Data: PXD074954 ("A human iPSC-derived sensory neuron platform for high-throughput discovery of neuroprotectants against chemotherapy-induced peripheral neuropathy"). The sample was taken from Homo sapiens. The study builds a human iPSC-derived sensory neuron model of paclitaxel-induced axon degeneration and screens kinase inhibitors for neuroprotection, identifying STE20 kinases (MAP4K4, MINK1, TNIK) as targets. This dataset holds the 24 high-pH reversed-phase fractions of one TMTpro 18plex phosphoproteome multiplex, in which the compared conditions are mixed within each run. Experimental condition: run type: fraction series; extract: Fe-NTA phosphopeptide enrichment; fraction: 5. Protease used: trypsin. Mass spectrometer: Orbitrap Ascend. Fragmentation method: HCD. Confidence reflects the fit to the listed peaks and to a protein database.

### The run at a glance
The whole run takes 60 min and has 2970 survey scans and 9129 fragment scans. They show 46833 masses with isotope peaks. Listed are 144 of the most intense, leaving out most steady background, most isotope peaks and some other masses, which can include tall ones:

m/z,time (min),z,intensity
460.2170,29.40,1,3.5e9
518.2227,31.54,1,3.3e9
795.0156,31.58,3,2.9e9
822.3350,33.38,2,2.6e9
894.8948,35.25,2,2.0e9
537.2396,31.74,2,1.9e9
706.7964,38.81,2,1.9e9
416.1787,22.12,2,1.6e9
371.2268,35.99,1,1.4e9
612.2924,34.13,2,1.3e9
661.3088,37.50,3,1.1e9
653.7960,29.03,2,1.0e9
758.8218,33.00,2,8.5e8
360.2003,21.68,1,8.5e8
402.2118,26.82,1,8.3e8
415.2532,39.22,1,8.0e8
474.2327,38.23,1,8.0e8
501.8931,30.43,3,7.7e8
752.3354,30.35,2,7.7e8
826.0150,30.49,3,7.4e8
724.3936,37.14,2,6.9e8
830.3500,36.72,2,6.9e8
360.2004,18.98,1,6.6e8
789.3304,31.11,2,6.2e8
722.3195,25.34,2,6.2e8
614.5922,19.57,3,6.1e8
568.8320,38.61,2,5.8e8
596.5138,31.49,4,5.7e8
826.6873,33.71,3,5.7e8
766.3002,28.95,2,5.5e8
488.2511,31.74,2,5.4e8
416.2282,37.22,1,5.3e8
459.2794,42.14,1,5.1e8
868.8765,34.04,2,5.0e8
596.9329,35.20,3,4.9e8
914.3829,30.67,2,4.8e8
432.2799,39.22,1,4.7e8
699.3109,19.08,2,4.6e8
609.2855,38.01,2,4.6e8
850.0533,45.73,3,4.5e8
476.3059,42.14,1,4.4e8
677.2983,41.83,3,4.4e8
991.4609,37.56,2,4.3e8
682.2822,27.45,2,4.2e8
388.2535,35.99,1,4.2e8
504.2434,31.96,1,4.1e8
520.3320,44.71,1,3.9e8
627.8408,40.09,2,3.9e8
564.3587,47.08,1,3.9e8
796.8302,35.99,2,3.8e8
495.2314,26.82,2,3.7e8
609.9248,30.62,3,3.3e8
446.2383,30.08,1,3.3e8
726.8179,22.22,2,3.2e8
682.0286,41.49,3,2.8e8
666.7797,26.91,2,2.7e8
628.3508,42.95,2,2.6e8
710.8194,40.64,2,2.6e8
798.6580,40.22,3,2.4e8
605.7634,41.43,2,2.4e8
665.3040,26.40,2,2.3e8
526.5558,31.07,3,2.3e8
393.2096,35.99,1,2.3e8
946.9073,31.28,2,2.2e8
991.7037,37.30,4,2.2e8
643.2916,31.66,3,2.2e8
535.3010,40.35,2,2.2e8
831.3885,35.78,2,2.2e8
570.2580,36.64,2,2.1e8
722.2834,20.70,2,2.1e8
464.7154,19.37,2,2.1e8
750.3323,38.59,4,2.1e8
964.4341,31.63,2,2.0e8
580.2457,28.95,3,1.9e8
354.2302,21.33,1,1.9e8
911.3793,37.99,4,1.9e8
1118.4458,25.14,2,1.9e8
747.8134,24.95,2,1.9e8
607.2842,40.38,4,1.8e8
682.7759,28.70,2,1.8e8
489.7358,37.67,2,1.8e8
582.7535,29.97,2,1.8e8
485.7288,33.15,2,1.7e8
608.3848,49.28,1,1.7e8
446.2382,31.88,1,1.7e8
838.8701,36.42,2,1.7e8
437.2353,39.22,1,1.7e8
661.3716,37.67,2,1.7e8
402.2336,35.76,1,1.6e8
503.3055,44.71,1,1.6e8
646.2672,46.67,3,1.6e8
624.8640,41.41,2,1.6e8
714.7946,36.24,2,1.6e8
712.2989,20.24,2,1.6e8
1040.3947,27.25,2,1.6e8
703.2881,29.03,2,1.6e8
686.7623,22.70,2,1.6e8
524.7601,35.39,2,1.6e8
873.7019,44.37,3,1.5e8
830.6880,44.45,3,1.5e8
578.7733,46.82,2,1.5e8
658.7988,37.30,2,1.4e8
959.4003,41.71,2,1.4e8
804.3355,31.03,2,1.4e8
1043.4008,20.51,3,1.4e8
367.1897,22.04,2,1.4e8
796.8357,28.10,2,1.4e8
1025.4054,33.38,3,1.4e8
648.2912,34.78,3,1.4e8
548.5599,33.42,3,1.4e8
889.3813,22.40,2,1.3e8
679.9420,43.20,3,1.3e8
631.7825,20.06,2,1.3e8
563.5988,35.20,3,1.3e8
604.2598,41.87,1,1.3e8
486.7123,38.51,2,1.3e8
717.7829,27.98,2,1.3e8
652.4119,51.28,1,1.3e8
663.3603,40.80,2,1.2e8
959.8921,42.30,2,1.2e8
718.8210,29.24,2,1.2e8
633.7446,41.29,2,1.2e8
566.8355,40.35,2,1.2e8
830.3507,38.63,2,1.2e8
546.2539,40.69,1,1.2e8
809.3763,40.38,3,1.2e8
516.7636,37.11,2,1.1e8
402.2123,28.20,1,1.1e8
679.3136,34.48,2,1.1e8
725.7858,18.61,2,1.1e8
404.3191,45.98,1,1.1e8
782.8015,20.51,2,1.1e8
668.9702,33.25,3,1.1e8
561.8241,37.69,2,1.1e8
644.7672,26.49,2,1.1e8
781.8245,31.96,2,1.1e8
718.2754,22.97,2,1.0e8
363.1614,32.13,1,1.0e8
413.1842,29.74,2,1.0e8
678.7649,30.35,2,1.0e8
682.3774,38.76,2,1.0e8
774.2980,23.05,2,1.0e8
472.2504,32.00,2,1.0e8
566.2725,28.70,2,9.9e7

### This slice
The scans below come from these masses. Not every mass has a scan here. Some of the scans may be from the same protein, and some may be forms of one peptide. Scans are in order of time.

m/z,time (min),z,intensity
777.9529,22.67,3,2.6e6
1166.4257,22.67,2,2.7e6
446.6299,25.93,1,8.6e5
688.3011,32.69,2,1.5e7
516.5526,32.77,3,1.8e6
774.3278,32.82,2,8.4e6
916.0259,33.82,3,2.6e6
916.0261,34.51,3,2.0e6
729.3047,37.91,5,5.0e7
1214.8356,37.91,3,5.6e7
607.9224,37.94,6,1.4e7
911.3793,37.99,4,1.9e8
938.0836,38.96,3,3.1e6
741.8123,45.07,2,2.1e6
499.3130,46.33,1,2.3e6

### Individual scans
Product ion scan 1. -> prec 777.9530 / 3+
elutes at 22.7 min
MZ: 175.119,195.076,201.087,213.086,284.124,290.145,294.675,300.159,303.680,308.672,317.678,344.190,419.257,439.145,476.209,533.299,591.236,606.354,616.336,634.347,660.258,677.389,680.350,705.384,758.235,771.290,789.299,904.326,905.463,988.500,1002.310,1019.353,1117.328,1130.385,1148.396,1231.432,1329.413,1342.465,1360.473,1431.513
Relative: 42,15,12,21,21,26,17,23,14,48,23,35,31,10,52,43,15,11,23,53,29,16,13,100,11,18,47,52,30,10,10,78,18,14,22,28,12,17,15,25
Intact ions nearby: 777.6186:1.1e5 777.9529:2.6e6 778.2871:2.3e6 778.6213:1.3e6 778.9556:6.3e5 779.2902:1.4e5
Sequence: [+304.2071]-NNTAAET[+79.9663]EDDES[+79.9663]DGEDR
Confidence: very high
Protein: Nipped-B-like protein (NIPBL, Q6KC79)
Fragment matches:
ion	m/z
y1	175.119
internal-AE	201.087
y2	290.145
b1	419.257
y4	476.209
b2	533.299
y5	591.236
a3	606.354
b3-H2O	616.336
b3	634.347
y6-H3PO4	660.258
a4	677.389
b4	705.384
y6	758.235
y7-H3PO4	789.299
y8-H3PO4	904.326
b6	905.463
b7-H3PO4	988.500
y8	1002.310
y9-H3PO4	1019.353
y9	1117.328
y10-H3PO4	1148.396
y11-H3PO4	1329.413

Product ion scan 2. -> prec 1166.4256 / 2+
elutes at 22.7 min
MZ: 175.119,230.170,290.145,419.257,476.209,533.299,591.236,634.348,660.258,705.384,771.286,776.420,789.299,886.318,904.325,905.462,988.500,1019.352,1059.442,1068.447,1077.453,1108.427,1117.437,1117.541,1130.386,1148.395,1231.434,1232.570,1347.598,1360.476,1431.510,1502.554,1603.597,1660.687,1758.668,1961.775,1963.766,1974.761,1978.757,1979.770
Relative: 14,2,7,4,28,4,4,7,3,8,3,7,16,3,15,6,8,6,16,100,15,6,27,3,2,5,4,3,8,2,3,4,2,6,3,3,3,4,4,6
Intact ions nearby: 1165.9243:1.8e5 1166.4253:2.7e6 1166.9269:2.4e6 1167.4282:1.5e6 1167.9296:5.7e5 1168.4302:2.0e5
The same neutral mass as scan 1, in a different charge state and at about the same time. Recurring here: scan 1's b2, b3, b4, b6, y1, y2, y4 and y5.
Sequence: [+304.2071]-NNTAAET[+79.9663]EDDES[+79.9663]DGEDR
Confidence: very high
Protein: Nipped-B-like protein (NIPBL, Q6KC79)
Fragment matches:
ion	m/z
y1	175.119
y2	290.145
b1	419.257
y4	476.209
b2	533.299
y5	591.236
b3	634.348
y6-H3PO4	660.258
b4	705.384
b5	776.420
y7-H3PO4	789.299
y8-H3PO4	904.325
b6	905.462
b7-H3PO4	988.500
y9-H3PO4	1019.352
precursor-H3PO4(2+)	1117.437
b8-H3PO4	1117.541
y10-H3PO4	1148.395
b9-H3PO4	1232.570
b10-H3PO4	1347.598
b13-H3PO4	1758.668

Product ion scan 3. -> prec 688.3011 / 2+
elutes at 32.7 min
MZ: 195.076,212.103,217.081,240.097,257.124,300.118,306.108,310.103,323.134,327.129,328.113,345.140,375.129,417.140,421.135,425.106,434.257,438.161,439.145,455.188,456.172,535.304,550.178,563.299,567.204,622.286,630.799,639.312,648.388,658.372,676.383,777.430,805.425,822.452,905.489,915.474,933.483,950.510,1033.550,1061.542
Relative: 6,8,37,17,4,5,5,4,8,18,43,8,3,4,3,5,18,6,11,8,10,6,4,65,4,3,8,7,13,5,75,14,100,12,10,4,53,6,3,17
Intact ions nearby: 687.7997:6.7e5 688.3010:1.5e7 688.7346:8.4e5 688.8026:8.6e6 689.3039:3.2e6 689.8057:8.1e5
Sequence: [+304.2071]-EELEQQT[+79.9663]D
Confidence: very high
Protein: Translocation protein SEC62 (SEC62, Q99442)
Fragment matches:
ion	m/z
y2-H3PO4	217.081
internal-QQ	257.124
y3-H3PO4	345.140
y3-H2O	425.106
b1	434.257
a2	535.304
b2	563.299
precursor-H3PO4(2+)	639.312
a3	648.388
b3-H2O	658.372
b3	676.383
a4	777.430
b4	805.425
a5	905.489
b5-H2O	915.474
b5	933.483
a6	1033.550
b6	1061.542

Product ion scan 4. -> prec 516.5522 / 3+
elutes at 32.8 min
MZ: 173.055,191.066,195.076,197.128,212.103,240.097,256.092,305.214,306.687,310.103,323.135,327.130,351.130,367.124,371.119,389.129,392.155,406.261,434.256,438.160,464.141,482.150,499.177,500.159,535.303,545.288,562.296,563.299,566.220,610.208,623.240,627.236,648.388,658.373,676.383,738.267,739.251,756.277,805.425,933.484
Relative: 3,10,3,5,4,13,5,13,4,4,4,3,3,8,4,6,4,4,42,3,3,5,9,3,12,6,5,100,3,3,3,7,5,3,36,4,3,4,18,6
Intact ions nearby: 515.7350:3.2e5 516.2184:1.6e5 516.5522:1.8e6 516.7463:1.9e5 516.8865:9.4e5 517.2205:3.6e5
Relative to scan 3, the neutral mass is about 172.05 Da heavier. Recurring here: scan 3's b1, b2, b3, b4 and b5.
Sequence: [+304.2071]-EELEQQT[+79.9663]DGD
Confidence: very high
Protein: Translocation protein SEC62 (SEC62, Q99442)
Fragment matches:
ion	m/z
y2-H2O	173.055
y2	191.066
cleaved tag	305.214
y4-H3PO4	389.129
a1	406.261
b1	434.256
a2	535.303
b2-H2O	545.288
b2	563.299
a3	648.388
b3-H2O	658.373
b3	676.383
b4	805.425
b5	933.484

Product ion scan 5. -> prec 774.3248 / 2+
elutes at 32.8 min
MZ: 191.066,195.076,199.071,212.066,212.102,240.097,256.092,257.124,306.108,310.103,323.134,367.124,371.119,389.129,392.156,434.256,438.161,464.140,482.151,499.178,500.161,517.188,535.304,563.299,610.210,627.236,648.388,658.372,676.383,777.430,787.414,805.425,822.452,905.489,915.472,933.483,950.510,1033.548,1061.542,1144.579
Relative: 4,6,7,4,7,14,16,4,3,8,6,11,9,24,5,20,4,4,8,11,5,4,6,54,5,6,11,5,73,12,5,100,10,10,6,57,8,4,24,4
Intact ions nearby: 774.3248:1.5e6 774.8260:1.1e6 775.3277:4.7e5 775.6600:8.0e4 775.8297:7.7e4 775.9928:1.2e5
Same neutral mass as scan 4, at another charge and at about the same time. Shared peaks include scan 4's b1, b2, b3, b4, b5 and y2.
Sequence: [+304.2071]-EELEQQT[+79.9663]DGD
Confidence: very high
Protein: Translocation protein SEC62 (SEC62, Q99442)
Fragment matches:
ion	m/z
y2	191.066
internal-QQ	257.124
y4-H3PO4	389.129
b1	434.256
y5-H3PO4	517.188
a2	535.304
b2	563.299
a3	648.388
b3-H2O	658.372
b3	676.383
a4	777.430
b4-H2O	787.414
b4	805.425
a5	905.489
b5-H2O	915.472
b5	933.483
a6	1033.548
b6	1061.542
b7-H3PO4	1144.579

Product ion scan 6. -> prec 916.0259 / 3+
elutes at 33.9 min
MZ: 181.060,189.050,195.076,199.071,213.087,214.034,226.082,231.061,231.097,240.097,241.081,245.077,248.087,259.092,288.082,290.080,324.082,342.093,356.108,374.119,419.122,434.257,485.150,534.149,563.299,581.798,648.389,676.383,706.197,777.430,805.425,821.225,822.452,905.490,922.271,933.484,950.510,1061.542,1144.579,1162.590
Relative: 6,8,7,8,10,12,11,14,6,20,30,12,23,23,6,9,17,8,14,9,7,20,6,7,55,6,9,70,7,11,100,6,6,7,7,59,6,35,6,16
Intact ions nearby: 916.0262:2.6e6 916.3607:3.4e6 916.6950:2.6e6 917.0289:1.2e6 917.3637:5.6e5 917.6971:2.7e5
Against scan 5, the neutral mass is about 1198.42 Da heavier. Recurring here: scan 5's b1, b2, b3, b4, b5 and b6.
Sequence: [+304.2071]-EELEQQTDGDC[+57.0215]EEDEEEEND
Confidence: high
Protein: Translocation protein SEC62 (SEC62, Q99442)
Fragment matches:
ion	m/z
y2-NH3	231.061
internal-EE-CO	231.097
internal-EE-H2O	241.081
internal-ED	245.077
y2	248.087
internal-EE	259.092
internal-DGD	288.082
internal-C[+57.0215]E	290.080
internal-EED-H2O	356.108
internal-EED	374.119
internal-C[+57.0215]EE	419.122
b1	434.257
internal-DC[+57.0215]EE	534.149
b2	563.299
a3	648.389
b3	676.383
a4	777.430
b4	805.425
a5	905.490
b5	933.484
b6	1061.542
b7-H2O	1144.579
b7	1162.590

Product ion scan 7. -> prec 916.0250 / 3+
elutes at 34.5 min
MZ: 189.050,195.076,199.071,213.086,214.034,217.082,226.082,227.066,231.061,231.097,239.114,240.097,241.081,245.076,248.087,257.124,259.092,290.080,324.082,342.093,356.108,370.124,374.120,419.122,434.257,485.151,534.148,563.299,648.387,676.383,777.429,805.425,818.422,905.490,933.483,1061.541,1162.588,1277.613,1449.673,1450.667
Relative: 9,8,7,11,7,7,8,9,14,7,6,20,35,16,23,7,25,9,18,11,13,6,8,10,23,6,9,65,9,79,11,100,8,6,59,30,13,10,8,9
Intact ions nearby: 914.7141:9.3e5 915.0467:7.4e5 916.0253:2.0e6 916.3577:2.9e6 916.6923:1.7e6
The same precursor as scan 6. The peaks in common include that scan's b1, b2, b3, b4, b5, b6, b7 and y2.
Sequence: [+304.2071]-EELEQQTDGDC[+57.0215]EEDEEEEND
Confidence: very high
Protein: Translocation protein SEC62 (SEC62, Q99442)
Fragment matches:
ion	m/z
internal-TD-H2O	199.071
internal-TD	217.082
internal-ED-H2O	227.066
y2-NH3	231.061
internal-EE-CO	231.097
internal-EE-H2O	241.081
internal-ED	245.076
y2	248.087
internal-QQ	257.124
internal-EE	259.092
internal-C[+57.0215]E	290.080
internal-EED-H2O	356.108
internal-EED	374.120
internal-C[+57.0215]EE	419.122
b1	434.257
internal-DC[+57.0215]EE	534.148
b2	563.299
a3	648.387
b3	676.383
a4	777.429
b4	805.425
a5	905.490
b5	933.483
b6	1061.541
b7	1162.588
b8	1277.613
b10	1449.673
b10 iso1	1450.667

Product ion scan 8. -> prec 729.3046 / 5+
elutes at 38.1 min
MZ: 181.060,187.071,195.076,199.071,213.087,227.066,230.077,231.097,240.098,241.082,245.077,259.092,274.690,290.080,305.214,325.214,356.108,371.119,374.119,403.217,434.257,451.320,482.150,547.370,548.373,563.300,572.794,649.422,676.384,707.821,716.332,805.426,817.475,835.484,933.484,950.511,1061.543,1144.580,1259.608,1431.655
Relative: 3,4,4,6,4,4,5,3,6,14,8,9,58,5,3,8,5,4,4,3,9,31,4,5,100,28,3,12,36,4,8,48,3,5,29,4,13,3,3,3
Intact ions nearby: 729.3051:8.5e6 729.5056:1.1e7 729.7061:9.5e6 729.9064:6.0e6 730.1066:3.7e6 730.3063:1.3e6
Compared with scan 5, this peptide measures about 2094.85 Da heavier. Shared peaks include that scan's b1, b2, b3, b4, b5 and b6.
Sequence: [+304.2071]-EELEQQT[+79.9663]DGDC[+57.0215]EEDEEEENDGETPK[+304.2071]
Confidence: very high
Protein: Translocation protein SEC62 (SEC62, Q99442)
Fragment matches:
ion	m/z
internal-GE	187.071
internal-ET-H2O	213.087
internal-ED-H2O	227.066
internal-ND	230.077
internal-ET	231.097
internal-EE-H2O	241.082
internal-ED	245.077
internal-EE	259.092
y2(2+)	274.690
internal-C[+57.0215]E	290.080
cleaved tag	305.214
y3(2+)	325.214
internal-EED-H2O	356.108
internal-EED	374.119
b1	434.257
y1	451.320
y2	548.373
b2	563.300
y3	649.422
b3	676.384
b4	805.426
y5-H2O	817.475
y5	835.484
b5	933.484
y6	950.511
b6	1061.543
b7-H3PO4	1144.580
b8-H3PO4	1259.608
b10-H3PO4	1431.655

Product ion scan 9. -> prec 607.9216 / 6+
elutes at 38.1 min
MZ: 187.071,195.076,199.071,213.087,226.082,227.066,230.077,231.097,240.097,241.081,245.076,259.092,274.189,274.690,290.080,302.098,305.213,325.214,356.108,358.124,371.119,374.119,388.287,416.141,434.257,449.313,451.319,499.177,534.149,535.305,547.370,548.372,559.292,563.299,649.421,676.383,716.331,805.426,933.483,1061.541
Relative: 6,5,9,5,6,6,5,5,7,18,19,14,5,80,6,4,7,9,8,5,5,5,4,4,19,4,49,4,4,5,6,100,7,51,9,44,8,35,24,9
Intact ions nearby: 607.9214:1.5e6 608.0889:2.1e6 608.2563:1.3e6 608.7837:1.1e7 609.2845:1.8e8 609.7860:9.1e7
The same neutral mass as scan 8, in a different charge state and at about the same time. Shared peaks include that scan's b4, b5, b6, y1, y2, y2(2+), y3 and y3(2+).
Sequence: [+304.2071]-EELEQQT[+79.9663]DGDC[+57.0215]EEDEEEENDGETPK[+304.2071]
Confidence: high
Protein: Translocation protein SEC62 (SEC62, Q99442)
Fragment matches:
ion	m/z
internal-GE	187.071
internal-ET-H2O	213.087
internal-ED-H2O	227.066
internal-ND	230.077
internal-ET	231.097
internal-EE-H2O	241.081
internal-ED	245.076
internal-EE	259.092
y2(2+)	274.690
internal-C[+57.0215]E	290.080
internal-DGE	302.098
cleaved tag	305.213
y3(2+)	325.214
internal-EED-H2O	356.108
internal-EED	374.119
internal-ENDG	416.141
b1	434.257
y1	451.319
internal-DC[+57.0215]EE	534.149
a2	535.305
y2	548.372
b2	563.299
y3	649.421
b3	676.383
b4	805.426
b5	933.483
b6	1061.541

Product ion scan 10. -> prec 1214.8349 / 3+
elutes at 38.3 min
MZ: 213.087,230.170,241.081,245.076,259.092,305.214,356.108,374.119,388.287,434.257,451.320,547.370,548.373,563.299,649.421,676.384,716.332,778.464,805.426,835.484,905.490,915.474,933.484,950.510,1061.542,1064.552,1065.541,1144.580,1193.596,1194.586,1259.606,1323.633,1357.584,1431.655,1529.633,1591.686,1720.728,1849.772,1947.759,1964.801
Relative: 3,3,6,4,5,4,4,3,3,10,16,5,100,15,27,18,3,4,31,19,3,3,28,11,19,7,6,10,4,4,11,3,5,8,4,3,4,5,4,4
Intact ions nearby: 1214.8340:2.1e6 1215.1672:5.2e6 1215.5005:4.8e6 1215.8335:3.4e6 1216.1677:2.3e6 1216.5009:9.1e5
Same neutral mass as scan 9, at another charge and at about the same time. The peaks in common include scan 9's b2, b3, b4, b5, b6, y1, y2 and y3.
Sequence: [+304.2071]-EELEQQT[+79.9663]DGDC[+57.0215]EEDEEEENDGETPK[+304.2071]
Confidence: very high
Protein: Translocation protein SEC62 (SEC62, Q99442)
Fragment matches:
ion	m/z
internal-EE-H2O	241.081
internal-ED	245.076
internal-EE	259.092
cleaved tag	305.214
internal-EED-H2O	356.108
internal-EED	374.119
b1	434.257
y1	451.320
y2	548.373
b2	563.299
y3	649.421
b3	676.384
y4	778.464
b4	805.426
y5	835.484
a5	905.490
b5-H2O	915.474
b5	933.484
y6	950.510
b6	1061.542
y7	1064.552
b7-H3PO4	1144.580
y8	1193.596
b8-H3PO4	1259.606
b8	1357.584
b10-H3PO4	1431.655
b10	1529.633
b11-H3PO4	1591.686
b12-H3PO4	1720.728
b13-H3PO4	1849.772
b13	1947.759
b14-H3PO4	1964.801

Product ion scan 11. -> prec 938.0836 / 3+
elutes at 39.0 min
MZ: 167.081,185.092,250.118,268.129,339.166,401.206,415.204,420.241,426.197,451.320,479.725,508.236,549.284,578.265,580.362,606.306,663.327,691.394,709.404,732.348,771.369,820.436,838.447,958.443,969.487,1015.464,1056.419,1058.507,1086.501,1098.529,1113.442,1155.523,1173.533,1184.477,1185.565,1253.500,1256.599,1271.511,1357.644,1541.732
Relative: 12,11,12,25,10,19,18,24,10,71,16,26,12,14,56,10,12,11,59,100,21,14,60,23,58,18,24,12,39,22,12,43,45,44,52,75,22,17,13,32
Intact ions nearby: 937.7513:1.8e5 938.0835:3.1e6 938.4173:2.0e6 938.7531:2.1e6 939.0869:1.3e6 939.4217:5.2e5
Sequence: [+304.2071]-DEGGS[+79.9663]PEGASPSTASEMEEEK[+304.2071]
Confidence: very high
Protein: Patatin-like phospholipase domain-containing protein 6 (PNPLA6, Q8IY17)
Fragment matches:
ion	m/z
internal-SP-H2O	167.081
internal-SP	185.092
b1	420.241
y1	451.320
b2	549.284
y2	580.362
b3	606.306
b4	663.327
y3-H2O	691.394
y3	709.404
b5-H3PO4	732.348
y11(2+)	771.369
y4-H2O	820.436
y4	838.447
b7-H3PO4	958.443
y5	969.487
b8-H3PO4	1015.464
b7	1056.419
b9-H3PO4	1086.501
y6	1098.529
b8	1113.442
b10-H3PO4	1173.533
b9	1184.477
y7	1185.565
b10-H2O	1253.500
y8	1256.599
b10	1271.511
y9	1357.644
y11	1541.732

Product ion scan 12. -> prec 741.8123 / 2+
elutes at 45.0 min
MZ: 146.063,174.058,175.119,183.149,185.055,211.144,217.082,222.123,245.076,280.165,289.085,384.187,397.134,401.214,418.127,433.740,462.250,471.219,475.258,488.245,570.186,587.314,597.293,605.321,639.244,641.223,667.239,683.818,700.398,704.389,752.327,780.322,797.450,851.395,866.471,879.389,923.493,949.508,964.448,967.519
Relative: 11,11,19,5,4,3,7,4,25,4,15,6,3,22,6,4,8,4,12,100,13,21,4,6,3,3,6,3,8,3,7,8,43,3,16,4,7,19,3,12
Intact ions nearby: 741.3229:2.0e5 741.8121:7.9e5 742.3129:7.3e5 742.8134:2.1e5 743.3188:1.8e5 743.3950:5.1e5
Sequence: [+42.0106]-MDETS[+79.9663]PLVSPER
Confidence: very high
Protein: Phosphatidylinositol 4-kinase type 2-alpha (PI4K2A, Q9BTU6)
Fragment matches:
ion	m/z
a1	146.063
b1	174.058
y1	175.119
internal-PL-CO	183.149
internal-PL	211.144
internal-DE-CO	217.082
internal-DE	245.076
b2	289.085
y3-NH3	384.187
y3	401.214
b3	418.127
y8-H3PO4(2+)	433.740
y4-NH3	471.219
y4	488.245
y5	587.314
y6	700.398
y7	797.450
y8-H3PO4	866.471
y8	964.448
y9-H3PO4	967.519

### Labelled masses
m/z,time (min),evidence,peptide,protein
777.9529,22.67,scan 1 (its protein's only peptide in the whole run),[+304.2071]-NNTAAET[+79.9663]EDDES[+79.9663]DGEDR,NIPBL (rests on one peptide)
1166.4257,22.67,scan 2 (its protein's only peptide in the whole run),[+304.2071]-NNTAAET[+79.9663]EDDES[+79.9663]DGEDR,NIPBL (rests on one peptide)
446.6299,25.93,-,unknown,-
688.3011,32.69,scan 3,[+304.2071]-EELEQQT[+79.9663]D,SEC62
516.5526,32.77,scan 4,[+304.2071]-EELEQQT[+79.9663]DGD,SEC62
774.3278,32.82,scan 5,[+304.2071]-EELEQQT[+79.9663]DGD,SEC62
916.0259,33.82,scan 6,[+304.2071]-EELEQQTDGDC[+57.0215]EEDEEEEND,SEC62
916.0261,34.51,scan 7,[+304.2071]-EELEQQTDGDC[+57.0215]EEDEEEEND,SEC62
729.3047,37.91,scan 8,[+304.2071]-EELEQQT[+79.9663]DGDC[+57.0215]EEDEEEENDGETPK[+304.2071],SEC62
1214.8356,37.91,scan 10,[+304.2071]-EELEQQT[+79.9663]DGDC[+57.0215]EEDEEEENDGETPK[+304.2071],SEC62
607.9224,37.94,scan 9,[+304.2071]-EELEQQT[+79.9663]DGDC[+57.0215]EEDEEEENDGETPK[+304.2071],SEC62
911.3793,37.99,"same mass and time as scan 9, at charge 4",[+304.2071]-EELEQQT[+79.9663]DGDC[+57.0215]EEDEEEENDGETPK[+304.2071],SEC62
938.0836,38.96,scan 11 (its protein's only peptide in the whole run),[+304.2071]-DEGGS[+79.9663]PEGASPSTASEMEEEK[+304.2071],PNPLA6 (rests on one peptide)
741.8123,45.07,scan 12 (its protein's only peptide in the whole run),[+42.0106]-MDETS[+79.9663]PLVSPER,PI4K2A (rests on one peptide)
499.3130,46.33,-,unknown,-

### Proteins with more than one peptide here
- Scans 3, 4, 5, 6, 7, 8, 9 and 10: 4 peptides of Translocation protein SEC62 (SEC62, Q99442). These scans cover residues 369-393 of its 399 residues.